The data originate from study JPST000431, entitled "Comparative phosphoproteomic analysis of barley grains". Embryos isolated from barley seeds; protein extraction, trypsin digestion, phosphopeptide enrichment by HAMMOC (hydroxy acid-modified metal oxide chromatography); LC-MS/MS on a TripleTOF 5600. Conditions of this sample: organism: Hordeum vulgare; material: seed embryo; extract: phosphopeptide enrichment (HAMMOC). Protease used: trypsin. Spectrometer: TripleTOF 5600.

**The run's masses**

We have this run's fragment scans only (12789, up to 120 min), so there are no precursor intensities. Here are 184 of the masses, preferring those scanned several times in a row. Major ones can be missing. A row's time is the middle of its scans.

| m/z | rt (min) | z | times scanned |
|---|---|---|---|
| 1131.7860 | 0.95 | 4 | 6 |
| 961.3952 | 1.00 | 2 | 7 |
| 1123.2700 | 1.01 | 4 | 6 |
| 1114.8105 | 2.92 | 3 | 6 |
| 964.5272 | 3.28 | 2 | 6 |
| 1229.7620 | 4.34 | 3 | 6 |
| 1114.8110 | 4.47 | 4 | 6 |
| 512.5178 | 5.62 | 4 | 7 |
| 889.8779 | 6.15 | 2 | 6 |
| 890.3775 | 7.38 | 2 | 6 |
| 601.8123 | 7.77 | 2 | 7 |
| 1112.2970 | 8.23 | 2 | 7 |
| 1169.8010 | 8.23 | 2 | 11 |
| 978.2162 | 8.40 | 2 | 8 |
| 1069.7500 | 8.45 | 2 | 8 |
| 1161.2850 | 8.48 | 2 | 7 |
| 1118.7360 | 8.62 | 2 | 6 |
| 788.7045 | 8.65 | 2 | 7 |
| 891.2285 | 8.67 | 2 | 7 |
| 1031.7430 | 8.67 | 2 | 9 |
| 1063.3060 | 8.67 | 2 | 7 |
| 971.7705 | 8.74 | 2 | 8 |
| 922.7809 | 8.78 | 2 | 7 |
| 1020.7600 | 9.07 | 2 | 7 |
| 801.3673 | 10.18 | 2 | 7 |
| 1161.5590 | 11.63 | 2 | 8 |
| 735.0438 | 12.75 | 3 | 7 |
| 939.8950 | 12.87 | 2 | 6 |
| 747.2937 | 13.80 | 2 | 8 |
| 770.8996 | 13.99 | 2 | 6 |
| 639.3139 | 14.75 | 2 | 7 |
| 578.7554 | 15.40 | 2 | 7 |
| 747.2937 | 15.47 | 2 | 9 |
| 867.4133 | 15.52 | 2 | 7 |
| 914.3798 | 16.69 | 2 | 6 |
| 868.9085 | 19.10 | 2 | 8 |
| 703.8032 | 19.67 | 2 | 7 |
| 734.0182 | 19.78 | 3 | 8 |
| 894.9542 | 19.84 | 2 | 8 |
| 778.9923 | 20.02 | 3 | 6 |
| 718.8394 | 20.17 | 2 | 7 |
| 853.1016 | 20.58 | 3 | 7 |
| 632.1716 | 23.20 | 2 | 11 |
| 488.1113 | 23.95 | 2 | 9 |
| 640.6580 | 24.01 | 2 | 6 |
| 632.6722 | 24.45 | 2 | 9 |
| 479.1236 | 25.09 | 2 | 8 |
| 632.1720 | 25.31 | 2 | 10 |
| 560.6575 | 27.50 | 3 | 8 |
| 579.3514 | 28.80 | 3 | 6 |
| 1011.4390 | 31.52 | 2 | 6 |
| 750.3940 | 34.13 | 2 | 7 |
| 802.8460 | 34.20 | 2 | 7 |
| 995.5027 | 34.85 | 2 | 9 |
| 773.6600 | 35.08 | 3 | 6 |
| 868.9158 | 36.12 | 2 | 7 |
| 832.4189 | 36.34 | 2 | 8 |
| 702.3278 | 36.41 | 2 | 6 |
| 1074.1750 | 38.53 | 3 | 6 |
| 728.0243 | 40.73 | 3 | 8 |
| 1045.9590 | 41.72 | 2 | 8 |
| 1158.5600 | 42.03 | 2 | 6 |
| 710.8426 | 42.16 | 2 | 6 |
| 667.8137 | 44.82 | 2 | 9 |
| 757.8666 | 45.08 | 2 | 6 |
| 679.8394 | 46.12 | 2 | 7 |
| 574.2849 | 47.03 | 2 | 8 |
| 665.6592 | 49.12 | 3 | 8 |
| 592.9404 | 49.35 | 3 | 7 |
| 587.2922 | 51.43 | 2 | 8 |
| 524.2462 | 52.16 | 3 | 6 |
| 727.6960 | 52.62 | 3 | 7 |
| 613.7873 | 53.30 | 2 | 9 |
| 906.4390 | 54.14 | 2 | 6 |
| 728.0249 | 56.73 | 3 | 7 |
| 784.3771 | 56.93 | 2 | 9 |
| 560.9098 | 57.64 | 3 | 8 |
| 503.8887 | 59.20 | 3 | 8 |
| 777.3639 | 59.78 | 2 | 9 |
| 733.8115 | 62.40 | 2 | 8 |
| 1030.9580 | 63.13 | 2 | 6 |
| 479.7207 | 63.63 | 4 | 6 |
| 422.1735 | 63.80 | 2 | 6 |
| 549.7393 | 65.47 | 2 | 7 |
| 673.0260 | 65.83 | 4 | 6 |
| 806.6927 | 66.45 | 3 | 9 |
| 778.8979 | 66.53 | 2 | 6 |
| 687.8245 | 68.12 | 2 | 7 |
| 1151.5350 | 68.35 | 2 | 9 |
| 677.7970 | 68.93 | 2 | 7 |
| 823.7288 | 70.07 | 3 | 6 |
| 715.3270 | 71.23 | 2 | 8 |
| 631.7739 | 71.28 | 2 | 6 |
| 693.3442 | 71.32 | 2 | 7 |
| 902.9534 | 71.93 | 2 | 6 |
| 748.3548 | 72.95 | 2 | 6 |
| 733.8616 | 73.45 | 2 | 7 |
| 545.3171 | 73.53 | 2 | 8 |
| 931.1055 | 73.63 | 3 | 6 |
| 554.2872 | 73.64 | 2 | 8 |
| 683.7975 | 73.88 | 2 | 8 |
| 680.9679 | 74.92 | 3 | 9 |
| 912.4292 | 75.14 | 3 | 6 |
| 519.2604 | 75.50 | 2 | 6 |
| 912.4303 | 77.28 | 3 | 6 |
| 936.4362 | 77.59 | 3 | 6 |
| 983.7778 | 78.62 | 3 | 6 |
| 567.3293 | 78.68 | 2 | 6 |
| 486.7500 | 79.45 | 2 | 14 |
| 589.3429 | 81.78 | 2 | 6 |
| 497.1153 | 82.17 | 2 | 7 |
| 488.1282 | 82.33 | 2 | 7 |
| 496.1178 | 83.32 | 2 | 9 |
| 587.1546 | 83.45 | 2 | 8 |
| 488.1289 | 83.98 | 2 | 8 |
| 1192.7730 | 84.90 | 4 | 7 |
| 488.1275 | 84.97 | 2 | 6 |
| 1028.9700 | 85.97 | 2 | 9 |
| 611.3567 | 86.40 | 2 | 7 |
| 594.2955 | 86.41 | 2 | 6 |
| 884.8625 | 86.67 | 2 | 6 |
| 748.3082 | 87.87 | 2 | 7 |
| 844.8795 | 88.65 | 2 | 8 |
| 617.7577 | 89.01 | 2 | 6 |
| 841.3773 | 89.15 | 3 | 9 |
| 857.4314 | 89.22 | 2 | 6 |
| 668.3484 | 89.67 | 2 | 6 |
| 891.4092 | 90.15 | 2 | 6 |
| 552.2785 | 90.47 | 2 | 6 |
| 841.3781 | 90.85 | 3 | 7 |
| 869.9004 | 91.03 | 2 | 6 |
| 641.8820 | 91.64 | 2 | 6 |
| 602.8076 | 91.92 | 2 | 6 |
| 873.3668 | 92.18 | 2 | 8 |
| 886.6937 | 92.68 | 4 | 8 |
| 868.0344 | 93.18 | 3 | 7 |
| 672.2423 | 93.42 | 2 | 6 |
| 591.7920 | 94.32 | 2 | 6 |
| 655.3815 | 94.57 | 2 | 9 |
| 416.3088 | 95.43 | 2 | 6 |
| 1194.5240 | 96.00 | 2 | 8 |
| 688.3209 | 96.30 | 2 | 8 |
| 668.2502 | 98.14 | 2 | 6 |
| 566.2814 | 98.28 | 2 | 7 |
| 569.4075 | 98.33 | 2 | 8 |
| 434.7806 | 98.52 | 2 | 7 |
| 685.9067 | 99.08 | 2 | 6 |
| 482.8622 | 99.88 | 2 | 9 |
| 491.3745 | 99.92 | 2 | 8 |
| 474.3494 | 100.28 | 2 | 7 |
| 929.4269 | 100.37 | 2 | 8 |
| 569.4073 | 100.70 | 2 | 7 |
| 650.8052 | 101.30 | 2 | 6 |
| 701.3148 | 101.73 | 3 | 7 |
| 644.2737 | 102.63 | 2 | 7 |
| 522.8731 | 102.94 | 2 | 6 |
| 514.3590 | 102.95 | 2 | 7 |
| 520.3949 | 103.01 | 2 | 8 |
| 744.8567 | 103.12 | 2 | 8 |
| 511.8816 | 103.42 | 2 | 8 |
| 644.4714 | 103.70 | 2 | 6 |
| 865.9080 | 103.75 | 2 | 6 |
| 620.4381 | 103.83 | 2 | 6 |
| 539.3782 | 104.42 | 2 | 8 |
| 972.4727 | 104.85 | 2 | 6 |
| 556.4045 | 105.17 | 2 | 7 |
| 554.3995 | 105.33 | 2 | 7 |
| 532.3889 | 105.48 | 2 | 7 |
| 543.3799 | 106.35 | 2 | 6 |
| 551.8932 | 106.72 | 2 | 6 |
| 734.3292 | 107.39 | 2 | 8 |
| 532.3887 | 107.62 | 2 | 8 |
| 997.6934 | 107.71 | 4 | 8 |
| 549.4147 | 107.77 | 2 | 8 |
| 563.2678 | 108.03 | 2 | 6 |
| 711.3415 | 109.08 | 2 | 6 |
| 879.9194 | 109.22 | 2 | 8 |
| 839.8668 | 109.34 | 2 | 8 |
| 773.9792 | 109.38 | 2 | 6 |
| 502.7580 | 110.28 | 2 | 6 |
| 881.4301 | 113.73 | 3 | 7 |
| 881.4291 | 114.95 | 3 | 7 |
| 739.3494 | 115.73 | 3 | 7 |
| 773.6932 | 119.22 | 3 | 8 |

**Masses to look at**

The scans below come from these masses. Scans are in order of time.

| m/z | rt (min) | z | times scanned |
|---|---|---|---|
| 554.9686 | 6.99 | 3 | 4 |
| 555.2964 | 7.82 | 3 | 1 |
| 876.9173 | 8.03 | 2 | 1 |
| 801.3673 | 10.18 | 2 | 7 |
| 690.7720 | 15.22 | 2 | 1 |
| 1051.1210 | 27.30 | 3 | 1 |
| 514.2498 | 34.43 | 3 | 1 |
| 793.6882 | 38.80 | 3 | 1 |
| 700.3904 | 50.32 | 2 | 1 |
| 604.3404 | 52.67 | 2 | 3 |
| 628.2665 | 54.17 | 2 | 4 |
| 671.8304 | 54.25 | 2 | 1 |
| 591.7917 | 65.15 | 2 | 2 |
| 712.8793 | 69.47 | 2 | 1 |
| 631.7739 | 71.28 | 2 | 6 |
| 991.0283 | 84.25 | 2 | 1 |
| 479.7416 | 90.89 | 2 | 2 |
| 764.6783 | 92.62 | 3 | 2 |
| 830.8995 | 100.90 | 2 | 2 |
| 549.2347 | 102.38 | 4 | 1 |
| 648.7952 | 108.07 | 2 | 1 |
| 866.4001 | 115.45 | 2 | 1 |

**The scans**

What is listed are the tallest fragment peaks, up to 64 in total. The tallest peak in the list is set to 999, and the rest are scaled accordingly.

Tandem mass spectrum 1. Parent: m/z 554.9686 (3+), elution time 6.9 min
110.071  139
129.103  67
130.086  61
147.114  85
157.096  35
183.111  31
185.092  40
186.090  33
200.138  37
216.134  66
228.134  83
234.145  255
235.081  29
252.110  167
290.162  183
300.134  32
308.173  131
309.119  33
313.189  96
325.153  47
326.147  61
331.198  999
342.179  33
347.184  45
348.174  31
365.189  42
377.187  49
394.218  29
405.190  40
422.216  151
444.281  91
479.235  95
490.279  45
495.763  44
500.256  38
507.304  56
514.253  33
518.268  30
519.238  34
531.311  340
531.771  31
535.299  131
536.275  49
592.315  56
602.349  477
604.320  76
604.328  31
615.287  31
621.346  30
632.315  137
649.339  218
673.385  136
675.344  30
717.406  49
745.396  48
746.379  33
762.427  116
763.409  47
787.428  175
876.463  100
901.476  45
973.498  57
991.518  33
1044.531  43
Top candidate: GIHNLNLNNAASIPSK, 0.99
Annotation: 147.114 is y1+ | 234.145 is y2+ | 331.198 is y3+ | 444.281 is y4+ | 531.311 is y5+ | 602.349 is y6+ | 673.385 is y7+ | 787.428 is y8+ | 394.218 is y8++ | 901.476 is y9+ | 621.346 is y12++ | 308.173 is b3+ | 422.216 is b4+ | 535.299 is b5+ | 649.339 is b6+ | 762.427 is b7+ | 876.463 is b8+ | 495.763 is b9++ | 129.103 is y1-H2O+ | 130.086 is y1-NH3+ | 216.134 is y2-H2O+ | 313.189 is y3-H2O+ | 157.096 is y3-H2O++ | 290.162 is b3-H2O+ | 405.190 is b4-NH3+ | 518.268 is b5-NH3+ | 632.315 is b6-NH3+ | 745.396 is b7-NH3+ | 973.498 is b9-NH3+ | 1044.531 is b10-NH3+ | 507.304 is a5+ | 185.092 is internal PS | 200.138 is internal NL-CO | 228.134 is internal NL | 252.110 is internal HN | 342.179 is internal NLN | 479.235 is internal HNLN | 110.071 is Imm-H

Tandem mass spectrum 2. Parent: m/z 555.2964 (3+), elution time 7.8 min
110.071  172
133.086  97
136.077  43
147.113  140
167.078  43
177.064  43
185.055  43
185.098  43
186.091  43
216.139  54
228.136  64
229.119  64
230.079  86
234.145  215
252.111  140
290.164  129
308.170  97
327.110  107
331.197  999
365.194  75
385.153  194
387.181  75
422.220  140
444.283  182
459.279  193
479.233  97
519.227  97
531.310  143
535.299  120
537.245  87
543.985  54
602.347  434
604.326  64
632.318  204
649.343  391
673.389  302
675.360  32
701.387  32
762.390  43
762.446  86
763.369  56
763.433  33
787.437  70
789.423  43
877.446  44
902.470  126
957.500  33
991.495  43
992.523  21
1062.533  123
Relative to scan 1, this peptide measures about 0.98 Da heavier. The peaks in common include scan 1's y1+, y2+, y3+, y4+, y5+, y6+, y7+ and y8+. Moved by the same mass: scan 1's b8+ to 877.446, y9+ to 902.470.
Top candidate: GIHNLNLN[Deamidated]NAASIPSK, 0.95
Annotation: 147.113 is y1+ | 234.145 is y2+ | 331.197 is y3+ | 444.283 is y4+ | 531.310 is y5+ | 602.347 is y6+ | 673.389 is y7+ | 787.437 is y8+ | 902.470 is y9+ | 308.170 is b3+ | 422.220 is b4+ | 535.299 is b5+ | 649.343 is b6+ | 877.446 is b8+ | 991.495 is b9+ | 1062.533 is b10+ | 290.164 is b3-H2O+ | 632.318 is b6-NH3+ | 228.136 is internal NL | 229.119 is internal LN[Deamidated] | 230.079 is internal N[Deamidated]N | 252.111 is internal HN | 365.194 is internal IHN | 479.233 is internal HNLN | 110.071 is Imm-H

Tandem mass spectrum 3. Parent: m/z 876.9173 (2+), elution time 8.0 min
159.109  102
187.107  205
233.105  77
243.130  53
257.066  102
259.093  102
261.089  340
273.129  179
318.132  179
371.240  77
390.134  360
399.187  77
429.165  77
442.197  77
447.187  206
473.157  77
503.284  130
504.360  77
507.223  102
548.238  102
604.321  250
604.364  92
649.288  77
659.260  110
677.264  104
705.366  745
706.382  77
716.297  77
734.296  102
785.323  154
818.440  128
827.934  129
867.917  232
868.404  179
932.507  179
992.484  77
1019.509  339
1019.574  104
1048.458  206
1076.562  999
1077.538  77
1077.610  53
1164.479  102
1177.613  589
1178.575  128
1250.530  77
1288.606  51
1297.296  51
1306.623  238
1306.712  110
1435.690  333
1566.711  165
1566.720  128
Top candidate: SVMEETGSNITTDQLK, 0.99
Annotation: 503.284 is y4+ | 604.321 is y5+ | 705.366 is y6+ | 932.507 is y8+ | 1076.562 is y10+ | 1177.613 is y11+ | 1306.623 is y12+ | 1435.690 is y13+ | 1566.720 is y14+ | 187.107 is b2+ | 447.187 is b4+ | 734.296 is b7+ | 1048.458 is b10+ | 659.260 is b6-H2O+ | 716.297 is b7-H2O+ | 867.917 is precursor-H2O++ | 868.404 is precursor-NH3++ | 259.093 is internal EE | 261.089 is internal ME | 390.134 is internal MEE

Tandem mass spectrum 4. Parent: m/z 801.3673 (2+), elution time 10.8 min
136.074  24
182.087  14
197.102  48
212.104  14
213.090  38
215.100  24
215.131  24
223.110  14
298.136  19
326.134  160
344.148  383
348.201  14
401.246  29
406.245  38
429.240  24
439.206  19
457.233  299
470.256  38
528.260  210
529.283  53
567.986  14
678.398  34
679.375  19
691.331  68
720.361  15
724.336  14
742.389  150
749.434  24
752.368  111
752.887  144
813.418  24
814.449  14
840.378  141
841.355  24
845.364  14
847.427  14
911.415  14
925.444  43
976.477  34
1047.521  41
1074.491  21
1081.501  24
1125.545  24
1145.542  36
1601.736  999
Top candidate: [Acetyl]-ATELAYAPPM[Oxidation]KS[Phospho]GK, 0.99
Annotation: 840.378 is y7+ | 911.415 is y8+ | 1074.491 is y9+ | 215.100 is b2+ | 344.148 is b3+ | 457.233 is b4+ | 691.331 is b6+ | 742.389 is y7-H3PO4+ | 1047.521 is y10-H3PO4+ | 326.134 is b3-H2O+ | 429.240 is a4+ | 1601.736 is precursor+ | 136.074 is Imm-Y

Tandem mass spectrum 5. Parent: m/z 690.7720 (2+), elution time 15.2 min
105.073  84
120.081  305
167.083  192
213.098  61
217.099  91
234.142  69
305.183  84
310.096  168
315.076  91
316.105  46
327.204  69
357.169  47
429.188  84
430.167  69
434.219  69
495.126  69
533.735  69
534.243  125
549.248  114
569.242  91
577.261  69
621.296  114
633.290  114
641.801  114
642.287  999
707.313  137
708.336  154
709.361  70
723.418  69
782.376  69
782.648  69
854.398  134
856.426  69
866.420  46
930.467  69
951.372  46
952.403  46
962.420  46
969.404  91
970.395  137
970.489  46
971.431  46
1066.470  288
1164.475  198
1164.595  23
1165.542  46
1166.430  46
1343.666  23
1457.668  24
Top candidate: FS[Phospho]PDFSADEASK, 0.99
Annotation: 234.142 is y2+ | 305.183 is y3+ | 434.219 is y4+ | 549.248 is y5+ | 707.313 is y7+ | 854.398 is y8+ | 969.404 is y9+ | 1066.470 is y10+ | 533.735 is y10++ | 315.076 is b2+ | 952.403 is y9-NH3+ | 217.099 is b2-H3PO4+ | 120.081 is Imm-F

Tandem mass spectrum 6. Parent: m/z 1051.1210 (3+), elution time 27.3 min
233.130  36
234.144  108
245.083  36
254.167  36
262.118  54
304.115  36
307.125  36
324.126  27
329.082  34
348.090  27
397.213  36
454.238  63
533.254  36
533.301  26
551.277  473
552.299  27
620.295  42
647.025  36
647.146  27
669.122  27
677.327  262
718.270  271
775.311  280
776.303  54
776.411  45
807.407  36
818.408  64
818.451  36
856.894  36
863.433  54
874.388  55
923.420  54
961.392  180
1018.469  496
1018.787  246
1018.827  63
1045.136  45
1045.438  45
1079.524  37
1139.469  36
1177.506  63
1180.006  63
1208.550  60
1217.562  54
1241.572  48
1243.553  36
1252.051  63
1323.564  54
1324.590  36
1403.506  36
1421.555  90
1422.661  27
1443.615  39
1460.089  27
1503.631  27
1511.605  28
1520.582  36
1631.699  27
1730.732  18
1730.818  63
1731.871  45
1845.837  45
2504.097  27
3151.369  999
Top candidate: FNATVERPYYDSTSVDESESVGS[Phospho]PGYSK, 0.99
Annotation: 234.144 is y2+ | 397.213 is y3+ | 454.238 is y4+ | 551.277 is y5+ | 718.270 is y6+ | 775.311 is y7+ | 874.388 is y8+ | 961.392 is y9+ | 1421.555 is y13+ | 262.118 is b2+ | 818.408 is b7+ | 1241.572 is b10+ | 1730.818 is b15+ | 1845.837 is b16+ | 923.420 is b16++ | 1217.562 is b22++ | 620.295 is y6-H3PO4+ | 677.327 is y7-H3PO4+ | 863.433 is y9-H3PO4+ | 1208.550 is y12-H3PO4+ | 1323.564 is y13-H3PO4+ | 1422.661 is y14-H3PO4+ | 856.894 is b15-H2O++ | 1180.006 is b21-H2O++ | 1252.051 is b23-H3PO4++ | 1018.469 is precursor-H3PO4+++ | 1045.438 is precursor-NH3+++ | 3151.369 is precursor+ | 304.115 is internal DST

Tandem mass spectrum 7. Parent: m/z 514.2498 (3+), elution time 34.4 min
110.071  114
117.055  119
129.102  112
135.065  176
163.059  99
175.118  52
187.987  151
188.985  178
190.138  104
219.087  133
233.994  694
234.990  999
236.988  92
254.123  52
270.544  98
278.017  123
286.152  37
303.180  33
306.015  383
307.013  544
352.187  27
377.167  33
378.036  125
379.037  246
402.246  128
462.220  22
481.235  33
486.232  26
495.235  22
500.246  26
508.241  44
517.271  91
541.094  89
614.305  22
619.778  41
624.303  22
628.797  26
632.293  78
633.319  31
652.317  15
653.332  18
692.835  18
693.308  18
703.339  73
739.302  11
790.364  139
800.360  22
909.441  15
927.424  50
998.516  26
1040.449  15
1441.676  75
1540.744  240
Top candidate: VGKEEAHSADDVQR, 0.99
Annotation: 175.118 is y1+ | 303.180 is y2+ | 402.246 is y3+ | 517.271 is y4+ | 632.293 is y5+ | 703.339 is y6+ | 790.364 is y7+ | 927.424 is y8+ | 692.835 is y12++ | 462.220 is y12+++ | 1441.676 is y13+ | 614.305 is b6+ | 909.441 is b9+ | 619.778 is b12++ | 286.152 is y2-NH3+ | 500.246 is y4-NH3+ | 129.102 is a2+ | 508.241 is precursor-H2O+++ | 110.071 is Imm-H

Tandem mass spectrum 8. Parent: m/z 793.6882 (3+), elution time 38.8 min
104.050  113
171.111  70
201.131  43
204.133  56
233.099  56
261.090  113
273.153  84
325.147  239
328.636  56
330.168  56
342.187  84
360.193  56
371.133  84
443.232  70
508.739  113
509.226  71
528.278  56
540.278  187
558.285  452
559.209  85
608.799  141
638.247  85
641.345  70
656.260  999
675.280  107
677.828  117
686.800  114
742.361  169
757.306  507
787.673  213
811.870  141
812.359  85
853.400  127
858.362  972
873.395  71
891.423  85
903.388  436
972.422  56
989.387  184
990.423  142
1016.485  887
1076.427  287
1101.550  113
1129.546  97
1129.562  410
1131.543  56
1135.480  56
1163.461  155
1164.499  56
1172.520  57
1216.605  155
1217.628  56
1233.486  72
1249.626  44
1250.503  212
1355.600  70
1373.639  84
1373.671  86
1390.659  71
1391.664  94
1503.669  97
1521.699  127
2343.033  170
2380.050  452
Top candidate: MEEERVELLSSSMTTPTSS[Phospho]GK, 0.95
Annotation: 204.133 is y2+ | 371.133 is y3+ | 559.209 is y5+ | 656.260 is y6+ | 328.636 is y6++ | 757.306 is y7+ | 858.362 is y8+ | 989.387 is y9+ | 1076.427 is y10+ | 1163.461 is y11+ | 1250.503 is y12+ | 261.090 is b2+ | 675.280 is b5+ | 903.388 is b7+ | 1016.485 is b8+ | 508.739 is b8++ | 1129.562 is b9+ | 1216.605 is b10+ | 608.799 is b10++ | 1390.659 is b12+ | 1521.699 is b13+ | 811.870 is b14++ | 273.153 is y3-H3PO4+ | 360.193 is y4-H3PO4+ | 558.285 is y6-H3PO4+ | 638.247 is y6-H2O+ | 330.168 is y7-H3PO4++ | 891.423 is y9-H3PO4+ | 1233.486 is y12-NH3+ | 1373.639 is b12-NH3+ | 1503.669 is b13-H2O+ | 853.400 is b15-H2O++ | 233.099 is a2+ | 787.673 is precursor-H2O+++ | 104.050 is Imm-M | 1391.664 is b12+ M+1

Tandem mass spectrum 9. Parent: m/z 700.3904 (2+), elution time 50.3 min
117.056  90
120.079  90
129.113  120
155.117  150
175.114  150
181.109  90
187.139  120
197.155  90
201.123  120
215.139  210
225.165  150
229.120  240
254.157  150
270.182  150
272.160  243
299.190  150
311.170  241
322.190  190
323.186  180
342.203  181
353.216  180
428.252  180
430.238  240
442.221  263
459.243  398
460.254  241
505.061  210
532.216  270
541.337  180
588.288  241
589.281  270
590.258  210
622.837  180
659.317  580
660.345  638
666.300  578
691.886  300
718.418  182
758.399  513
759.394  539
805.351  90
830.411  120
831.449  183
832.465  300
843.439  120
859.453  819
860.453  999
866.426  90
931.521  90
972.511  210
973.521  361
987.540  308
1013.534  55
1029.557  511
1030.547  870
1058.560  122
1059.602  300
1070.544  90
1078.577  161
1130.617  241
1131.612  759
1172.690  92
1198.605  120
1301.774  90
Top candidate: VGLTGLTVAEHFR, 0.99
Annotation: 322.190 is y2+ | 459.243 is y3+ | 588.288 is y4+ | 659.317 is y5+ | 758.399 is y6+ | 859.453 is y7+ | 972.511 is y8+ | 1029.557 is y9+ | 1130.617 is y10+ | 270.182 is b3+ | 428.252 is b5+ | 541.337 is b6+ | 1078.577 is b11+ | 442.221 is y3-NH3+ | 353.216 is b4-H2O+ | 691.886 is precursor-NH3++ | 272.160 is internal GLT | 120.079 is Imm-F | 129.113 is Imm-R

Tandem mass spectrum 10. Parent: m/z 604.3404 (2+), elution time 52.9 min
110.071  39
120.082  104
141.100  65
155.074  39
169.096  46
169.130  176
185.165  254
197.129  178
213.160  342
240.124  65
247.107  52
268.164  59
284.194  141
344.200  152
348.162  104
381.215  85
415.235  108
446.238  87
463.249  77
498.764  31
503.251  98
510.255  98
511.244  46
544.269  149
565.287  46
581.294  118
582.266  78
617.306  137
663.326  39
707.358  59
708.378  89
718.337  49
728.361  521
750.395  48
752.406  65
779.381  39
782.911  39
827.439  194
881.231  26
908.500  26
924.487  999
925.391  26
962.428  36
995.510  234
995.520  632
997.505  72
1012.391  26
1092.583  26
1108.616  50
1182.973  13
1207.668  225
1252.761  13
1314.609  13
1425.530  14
Top candidate: VIAPVFAEYAK, 0.99
Annotation: 381.215 is y3+ | 510.255 is y4+ | 581.294 is y5+ | 728.361 is y6+ | 827.439 is y7+ | 924.487 is y8+ | 995.520 is y9+ | 1108.616 is y10+ | 213.160 is b2+ | 284.194 is b3+ | 185.165 is a2+ | 1207.668 is precursor+ | 169.096 is internal AP | 197.129 is internal PV | 268.164 is internal APV | 344.200 is internal PVF | 415.235 is internal APVF | 120.082 is Imm-F

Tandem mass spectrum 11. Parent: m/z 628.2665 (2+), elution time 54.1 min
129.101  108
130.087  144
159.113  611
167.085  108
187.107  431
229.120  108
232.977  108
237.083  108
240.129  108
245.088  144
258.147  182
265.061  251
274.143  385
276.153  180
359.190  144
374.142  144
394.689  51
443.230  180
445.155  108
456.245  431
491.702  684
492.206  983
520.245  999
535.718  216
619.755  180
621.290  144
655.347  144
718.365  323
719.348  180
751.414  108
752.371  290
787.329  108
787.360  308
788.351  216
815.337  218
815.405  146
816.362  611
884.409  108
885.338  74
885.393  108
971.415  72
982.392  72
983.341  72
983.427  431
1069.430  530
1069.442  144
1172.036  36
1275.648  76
Top candidate: SVSPS[Phospho]PTPM[Oxidation]EK, 0.95
Annotation: 276.153 is y2+ | 520.245 is y4+ | 621.290 is y5+ | 885.338 is y7+ | 982.392 is y8+ | 491.702 is y8++ | 1069.430 is y9+ | 187.107 is b2+ | 274.143 is b3+ | 129.101 is y1-H2O+ | 130.087 is y1-NH3+ | 258.147 is y2-H2O+ | 359.190 is y3-CH4SO+ | 456.245 is y4-CH4SO+ | 787.360 is y7-H3PO4+ | 884.409 is y8-H3PO4+ | 815.337 is b8-H2O+ | 159.113 is a2+ | 619.755 is precursor-NH3++

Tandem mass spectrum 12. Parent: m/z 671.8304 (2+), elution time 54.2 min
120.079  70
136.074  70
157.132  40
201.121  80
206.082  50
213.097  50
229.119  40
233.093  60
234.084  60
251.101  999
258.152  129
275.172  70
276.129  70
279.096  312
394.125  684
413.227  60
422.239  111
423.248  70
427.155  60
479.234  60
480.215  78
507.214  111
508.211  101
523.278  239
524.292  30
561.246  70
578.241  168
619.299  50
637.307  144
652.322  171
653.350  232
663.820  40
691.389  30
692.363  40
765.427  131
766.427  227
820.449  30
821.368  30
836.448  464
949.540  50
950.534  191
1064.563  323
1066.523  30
Top candidate: DYDIAIETFQK, 0.99
Annotation: 275.172 is y2+ | 422.239 is y3+ | 523.278 is y4+ | 652.322 is y5+ | 765.427 is y6+ | 836.448 is y7+ | 949.540 is y8+ | 1064.563 is y9+ | 279.096 is b2+ | 394.125 is b3+ | 507.214 is b4+ | 578.241 is b5+ | 251.101 is a2+ | 201.121 is internal DI-CO | 229.119 is internal DI | 120.079 is Imm-F | 136.074 is Imm-Y

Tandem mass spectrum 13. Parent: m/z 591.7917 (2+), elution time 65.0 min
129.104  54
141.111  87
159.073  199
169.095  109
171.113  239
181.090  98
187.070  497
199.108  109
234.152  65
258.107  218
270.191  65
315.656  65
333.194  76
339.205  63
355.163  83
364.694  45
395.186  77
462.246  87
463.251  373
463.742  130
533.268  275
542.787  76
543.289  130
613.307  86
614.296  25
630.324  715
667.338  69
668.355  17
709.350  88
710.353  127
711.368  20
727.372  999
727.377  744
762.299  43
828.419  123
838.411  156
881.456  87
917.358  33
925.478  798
Top candidate: DAAPTPPAESAR, 0.99
Annotation: 333.194 is y3+ | 533.268 is y5+ | 630.324 is y6+ | 727.372 is y7+ | 828.419 is y8+ | 925.478 is y9+ | 187.070 is b2+ | 258.107 is b3+ | 355.163 is b4+ | 709.350 is y7-H2O+ | 710.353 is y7-NH3+ | 169.095 is internal AP | 171.113 is internal PT-CO | 199.108 is internal PT

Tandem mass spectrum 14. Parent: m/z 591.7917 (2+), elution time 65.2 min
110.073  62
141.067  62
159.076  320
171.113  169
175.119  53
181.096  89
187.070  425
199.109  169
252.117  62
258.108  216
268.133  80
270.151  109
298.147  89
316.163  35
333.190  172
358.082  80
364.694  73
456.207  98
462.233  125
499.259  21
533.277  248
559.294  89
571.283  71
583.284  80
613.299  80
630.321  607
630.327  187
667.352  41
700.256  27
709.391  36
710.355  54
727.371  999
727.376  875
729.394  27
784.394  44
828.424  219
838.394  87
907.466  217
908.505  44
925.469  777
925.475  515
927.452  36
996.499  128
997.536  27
The same precursor as scan 13 and at about the same time. The peaks in common include scan 13's b2+, b3+, y3+, y5+, y6+, y7+, y8+ and y9+.
Top candidate: DAAPTPPAESAR, 0.99
Annotation: 175.119 is y1+ | 333.190 is y3+ | 462.233 is y4+ | 533.277 is y5+ | 630.321 is y6+ | 727.371 is y7+ | 828.424 is y8+ | 925.475 is y9+ | 996.499 is y10+ | 187.070 is b2+ | 258.108 is b3+ | 456.207 is b5+ | 316.163 is y3-NH3+ | 613.299 is y6-NH3+ | 710.355 is y7-NH3+ | 907.466 is y9-H2O+ | 159.076 is a2+ | 583.284 is precursor-NH3++ | 171.113 is internal PT-CO | 181.096 is internal PT-H2O | 199.109 is internal PT

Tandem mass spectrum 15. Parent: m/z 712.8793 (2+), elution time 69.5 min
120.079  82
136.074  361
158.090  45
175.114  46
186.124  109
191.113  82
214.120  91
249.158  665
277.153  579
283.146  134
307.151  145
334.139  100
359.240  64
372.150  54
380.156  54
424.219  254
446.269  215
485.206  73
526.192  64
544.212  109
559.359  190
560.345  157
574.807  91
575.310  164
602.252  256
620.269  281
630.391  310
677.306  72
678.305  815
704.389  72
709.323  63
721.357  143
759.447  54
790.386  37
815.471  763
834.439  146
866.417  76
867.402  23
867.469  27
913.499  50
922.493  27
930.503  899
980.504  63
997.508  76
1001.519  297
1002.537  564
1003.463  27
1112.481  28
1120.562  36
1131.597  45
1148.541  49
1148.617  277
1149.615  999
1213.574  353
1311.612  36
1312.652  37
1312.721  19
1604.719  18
Top candidate: IYFADGQALSALR, 0.99
Annotation: 359.240 is y3+ | 446.269 is y4+ | 559.359 is y5+ | 630.391 is y6+ | 815.471 is y8+ | 930.503 is y9+ | 1001.519 is y10+ | 1148.617 is y11+ | 574.807 is y11++ | 277.153 is b2+ | 424.219 is b3+ | 866.417 is b8+ | 158.090 is y1-NH3+ | 1131.597 is y11-NH3+ | 249.158 is a2+ | 334.139 is internal FAD | 372.150 is internal ADGQ | 120.079 is Imm-F | 136.074 is Imm-Y
Likely co-fragmented peptide: NVTDYITDVVC[Carbamidomethyl]K, 2+, precursor 713.85. Ions: 214.120 is b2+ | 721.357 is y6+ | 834.439 is y7+ | 997.508 is y8+ | 1213.574 is y10+ | 1312.652 is y11+

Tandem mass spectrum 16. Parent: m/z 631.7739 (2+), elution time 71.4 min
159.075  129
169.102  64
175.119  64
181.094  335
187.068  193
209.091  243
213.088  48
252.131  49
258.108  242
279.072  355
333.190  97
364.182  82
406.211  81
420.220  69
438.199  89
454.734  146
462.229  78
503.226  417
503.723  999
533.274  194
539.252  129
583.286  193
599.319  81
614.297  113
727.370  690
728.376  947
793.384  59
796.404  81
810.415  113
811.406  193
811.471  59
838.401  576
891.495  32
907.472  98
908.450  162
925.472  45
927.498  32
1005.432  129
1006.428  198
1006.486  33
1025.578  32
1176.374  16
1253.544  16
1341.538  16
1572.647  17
Against scan 13, this peptide measures about 79.96 Da heavier. Recurring here: scan 13's b2+, b3+, y3+, y5+ and y7+. Moved by the same mass: that scan's y9+ to 1005.432.
Top candidate: DAAPT[Phospho]PPAESAR, 0.99
Annotation: 175.119 is y1+ | 333.190 is y3+ | 462.229 is y4+ | 533.274 is y5+ | 727.370 is y7+ | 1005.432 is y9+ | 503.226 is y9++ | 187.068 is b2+ | 258.108 is b3+ | 810.415 is y8-H3PO4+ | 907.472 is y9-H3PO4+ | 438.199 is b5-H3PO4+ | 159.075 is a2+

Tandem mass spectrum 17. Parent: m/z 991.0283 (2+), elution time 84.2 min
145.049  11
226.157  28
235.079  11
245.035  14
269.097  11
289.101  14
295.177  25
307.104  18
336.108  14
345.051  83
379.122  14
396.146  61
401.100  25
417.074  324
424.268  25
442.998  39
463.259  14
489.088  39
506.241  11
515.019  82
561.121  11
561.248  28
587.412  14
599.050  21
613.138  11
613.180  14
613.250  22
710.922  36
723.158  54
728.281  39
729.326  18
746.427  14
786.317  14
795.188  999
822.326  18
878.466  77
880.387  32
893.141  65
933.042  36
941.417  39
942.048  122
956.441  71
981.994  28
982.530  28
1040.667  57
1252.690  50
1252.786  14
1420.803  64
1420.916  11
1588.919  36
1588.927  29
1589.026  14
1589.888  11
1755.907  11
Top candidate: KPS[Phospho]PAPAPDGPSLVLLVSR, 0.90
Annotation: 1040.667 is y10+ | 1420.803 is y14+ | 710.922 is y14++ | 746.427 is y15++ | 1588.919 is y16+ | 1755.907 is y17+ | 878.466 is y17++ | 226.157 is b2+ | 561.248 is b5+ | 729.326 is b7+ | 941.417 is b9+ | 295.177 is b3-H3PO4+ | 463.259 is b5-H3PO4+ | 942.048 is precursor-H3PO4++ | 982.530 is precursor-NH3++

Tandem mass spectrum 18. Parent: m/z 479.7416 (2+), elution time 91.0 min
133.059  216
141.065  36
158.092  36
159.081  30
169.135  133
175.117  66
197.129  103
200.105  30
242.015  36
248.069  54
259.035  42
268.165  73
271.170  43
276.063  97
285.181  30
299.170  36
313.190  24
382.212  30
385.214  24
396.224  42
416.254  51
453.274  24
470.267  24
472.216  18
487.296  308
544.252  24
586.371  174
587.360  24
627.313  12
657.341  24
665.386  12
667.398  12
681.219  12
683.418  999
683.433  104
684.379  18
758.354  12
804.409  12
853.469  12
Top candidate: DC[Carbamidomethyl]PVAQLR, 0.99
Annotation: 175.117 is y1+ | 416.254 is y3+ | 487.296 is y4+ | 586.371 is y5+ | 683.418 is y6+ | 276.063 is b2+ | 158.092 is y1-NH3+ | 271.170 is y2-NH3+ | 470.267 is y4-NH3+ | 248.069 is a2+ | 197.129 is internal PV | 268.165 is internal PVA | 299.170 is internal VAQ | 396.224 is internal PVAQ

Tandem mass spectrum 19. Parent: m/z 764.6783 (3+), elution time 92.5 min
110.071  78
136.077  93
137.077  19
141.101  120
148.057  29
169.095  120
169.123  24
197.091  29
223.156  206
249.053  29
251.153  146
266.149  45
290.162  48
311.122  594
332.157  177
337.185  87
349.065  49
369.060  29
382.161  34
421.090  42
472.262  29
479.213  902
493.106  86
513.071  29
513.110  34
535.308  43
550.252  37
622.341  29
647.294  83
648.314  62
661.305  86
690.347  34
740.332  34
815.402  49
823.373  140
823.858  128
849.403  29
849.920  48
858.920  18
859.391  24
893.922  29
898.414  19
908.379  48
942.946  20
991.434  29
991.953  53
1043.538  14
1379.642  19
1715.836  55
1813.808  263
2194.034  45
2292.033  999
Top candidate: HLGGAVSS[Phospho]SQHHGAAPAPAPAYE, 0.40; or HLGGAVSSS[Phospho]QHHGAAPAPAPAYE, 0.40; or HLGGAVS[Phospho]SSQHHGAAPAPAPAYE, 0.10
Localization is not certain.
Annotation under the best match: 311.122 is y2+ | 382.161 is y3+ | 479.213 is y4+ | 550.252 is y5+ | 647.294 is y6+ | 815.402 is y8+ | 251.153 is b2+ | 535.308 is b6+ | 622.341 is b7+ | 823.373 is b17++ | 1813.808 is b19+ | 290.162 is b3-H2O+ | 1379.642 is b15-H3PO4+ | 1715.836 is b19-H3PO4+ | 898.414 is b19-H2O++ | 223.156 is a2+ | 2292.033 is precursor+ | 141.101 is internal AP-CO | 169.095 is internal AP | 266.149 is internal PAP | 337.185 is internal APAP | 110.071 is Imm-H | 136.077 is Imm-Y

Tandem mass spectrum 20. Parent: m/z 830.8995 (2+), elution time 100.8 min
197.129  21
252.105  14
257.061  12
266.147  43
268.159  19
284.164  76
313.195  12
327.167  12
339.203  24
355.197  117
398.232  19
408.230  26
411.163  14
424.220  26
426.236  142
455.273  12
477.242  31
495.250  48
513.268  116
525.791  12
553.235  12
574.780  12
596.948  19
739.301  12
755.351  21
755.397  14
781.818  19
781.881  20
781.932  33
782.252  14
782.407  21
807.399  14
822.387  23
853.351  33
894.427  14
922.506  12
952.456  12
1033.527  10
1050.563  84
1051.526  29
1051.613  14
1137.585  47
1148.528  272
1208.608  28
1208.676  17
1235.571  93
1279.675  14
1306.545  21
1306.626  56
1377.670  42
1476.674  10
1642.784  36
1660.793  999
Top candidate: SPVAASPVVNGEAAS[Phospho]PK, 0.99
Annotation: 411.163 is y3+ | 553.235 is y5+ | 739.301 is y7+ | 853.351 is y8+ | 1148.528 is y11+ | 574.780 is y11++ | 1235.571 is y12+ | 1306.626 is y13+ | 284.164 is b3+ | 355.197 is b4+ | 426.236 is b5+ | 513.268 is b6+ | 922.506 is b10+ | 1050.563 is y11-H3PO4+ | 525.791 is y11-H3PO4++ | 1137.585 is y12-H3PO4+ | 1208.608 is y13-H3PO4+ | 1279.675 is y14-H3PO4+ | 266.147 is b3-H2O+ | 408.230 is b5-H2O+ | 495.250 is b6-H2O+ | 822.387 is precursor-NH3++ | 1660.793 is precursor+ | 197.129 is internal PV | 327.167 is internal AASP | 339.203 is internal PVAA

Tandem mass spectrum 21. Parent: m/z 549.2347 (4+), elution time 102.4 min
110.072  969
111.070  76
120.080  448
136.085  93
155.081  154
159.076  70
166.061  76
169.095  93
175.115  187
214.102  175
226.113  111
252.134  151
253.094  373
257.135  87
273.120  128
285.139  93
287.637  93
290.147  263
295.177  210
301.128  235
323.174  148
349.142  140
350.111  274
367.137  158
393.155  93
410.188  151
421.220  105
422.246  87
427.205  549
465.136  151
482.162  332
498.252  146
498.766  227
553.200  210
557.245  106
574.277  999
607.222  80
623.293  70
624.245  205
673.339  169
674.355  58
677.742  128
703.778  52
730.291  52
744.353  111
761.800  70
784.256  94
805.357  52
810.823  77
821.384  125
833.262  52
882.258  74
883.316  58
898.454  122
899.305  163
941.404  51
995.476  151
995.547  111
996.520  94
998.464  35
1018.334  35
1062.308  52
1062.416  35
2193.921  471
Top candidate: DNHDAAC[Carbamidomethyl]DYHPGPAVFHDR, 0.98
Annotation: 290.147 is y2+ | 427.205 is y3+ | 214.102 is y3++ | 574.277 is y4+ | 287.637 is y4++ | 673.339 is y5+ | 421.220 is y7++ | 898.454 is y8+ | 498.252 is y9++ | 367.137 is b3+ | 482.162 is b4+ | 553.200 is b5+ | 624.245 is b6+ | 784.256 is b7+ | 899.305 is b8+ | 810.823 is b15++ | 273.120 is y2-NH3+ | 557.245 is y4-NH3+ | 350.111 is b3-NH3+ | 465.136 is b4-NH3+ | 607.222 is b6-NH3+ | 882.258 is b8-NH3+ | 2193.921 is precursor+ | 155.081 is internal PG | 169.095 is internal PA | 252.134 is internal PGP | 253.094 is internal HD | 301.128 is internal YH | 323.174 is internal PGPA | 110.072 is Imm-H | 120.080 is Imm-F

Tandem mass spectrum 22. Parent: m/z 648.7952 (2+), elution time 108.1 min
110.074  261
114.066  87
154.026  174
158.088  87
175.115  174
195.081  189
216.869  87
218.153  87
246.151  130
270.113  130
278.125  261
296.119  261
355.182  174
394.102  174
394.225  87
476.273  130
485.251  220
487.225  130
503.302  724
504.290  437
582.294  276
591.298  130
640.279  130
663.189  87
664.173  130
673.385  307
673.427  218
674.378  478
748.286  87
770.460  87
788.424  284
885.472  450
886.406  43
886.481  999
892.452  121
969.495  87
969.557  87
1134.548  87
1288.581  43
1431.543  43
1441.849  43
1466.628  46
Top candidate: ETT[Phospho]PDGISAVAR, 0.55; or ET[Phospho]TPDGISAVAR, 0.35
Localization is not certain.
Annotation under the best match: 246.151 is y2+ | 503.302 is y5+ | 788.424 is y8+ | 885.472 is y9+ | 394.102 is b3-H2O+ | 640.279 is precursor-NH3++

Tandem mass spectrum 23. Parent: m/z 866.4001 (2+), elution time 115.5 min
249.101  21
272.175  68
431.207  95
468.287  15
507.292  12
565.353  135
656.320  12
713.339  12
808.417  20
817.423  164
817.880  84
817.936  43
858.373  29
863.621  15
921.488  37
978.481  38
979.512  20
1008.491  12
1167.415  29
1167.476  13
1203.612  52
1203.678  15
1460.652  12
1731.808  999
Top candidate: [Gln->pyro-Glu]-QHLS[Phospho]PQGGGGGQPPVPR, 0.90
Annotation: 272.175 is y2+ | 565.353 is y5+ | 921.488 is y10+ | 1203.612 is y13+ | 249.101 is b2+ | 1167.476 is b12+ | 1460.652 is b15+ | 431.207 is b4-H3PO4+ | 656.320 is b6-H3PO4+ | 713.339 is b7-H3PO4+ | 817.423 is precursor-H3PO4++ | 1731.808 is precursor+

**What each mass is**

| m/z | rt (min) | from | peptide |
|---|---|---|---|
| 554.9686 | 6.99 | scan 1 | GIHNLNLNNAASIPSK |
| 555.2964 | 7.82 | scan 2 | GIHNLNLN[Deamidated]NAASIPSK |
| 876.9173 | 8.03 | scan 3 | SVMEETGSNITTDQLK |
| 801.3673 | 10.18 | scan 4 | [Acetyl]-ATELAYAPPM[Oxidation]KS[Phospho]GK |
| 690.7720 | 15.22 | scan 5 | FS[Phospho]PDFSADEASK |
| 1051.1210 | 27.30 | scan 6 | FNATVERPYYDSTSVDESESVGS[Phospho]PGYSK |
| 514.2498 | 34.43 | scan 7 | VGKEEAHSADDVQR |
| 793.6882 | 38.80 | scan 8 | MEEERVELLSSSMTTPTSS[Phospho]GK |
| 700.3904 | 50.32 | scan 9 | VGLTGLTVAEHFR |
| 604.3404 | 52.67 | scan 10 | VIAPVFAEYAK |
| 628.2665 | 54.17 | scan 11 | SVSPS[Phospho]PTPM[Oxidation]EK |
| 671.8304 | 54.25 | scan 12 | DYDIAIETFQK |
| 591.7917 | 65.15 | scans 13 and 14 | DAAPTPPAESAR |
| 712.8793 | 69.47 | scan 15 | IYFADGQALSALR |
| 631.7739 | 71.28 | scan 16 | DAAPT[Phospho]PPAESAR |
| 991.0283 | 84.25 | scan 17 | KPS[Phospho]PAPAPDGPSLVLLVSR |
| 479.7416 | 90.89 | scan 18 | DC[Carbamidomethyl]PVAQLR |
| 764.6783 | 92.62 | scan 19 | HLGGAVSS[Phospho]SQHHGAAPAPAPAYE (site uncertain) |
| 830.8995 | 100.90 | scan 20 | SPVAASPVVNGEAAS[Phospho]PK |
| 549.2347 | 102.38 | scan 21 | DNHDAAC[Carbamidomethyl]DYHPGPAVFHDR |
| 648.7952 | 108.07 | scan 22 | ETT[Phospho]PDGISAVAR (site uncertain) |
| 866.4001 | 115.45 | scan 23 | [Gln->pyro-Glu]-QHLS[Phospho]PQGGGGGQPPVPR |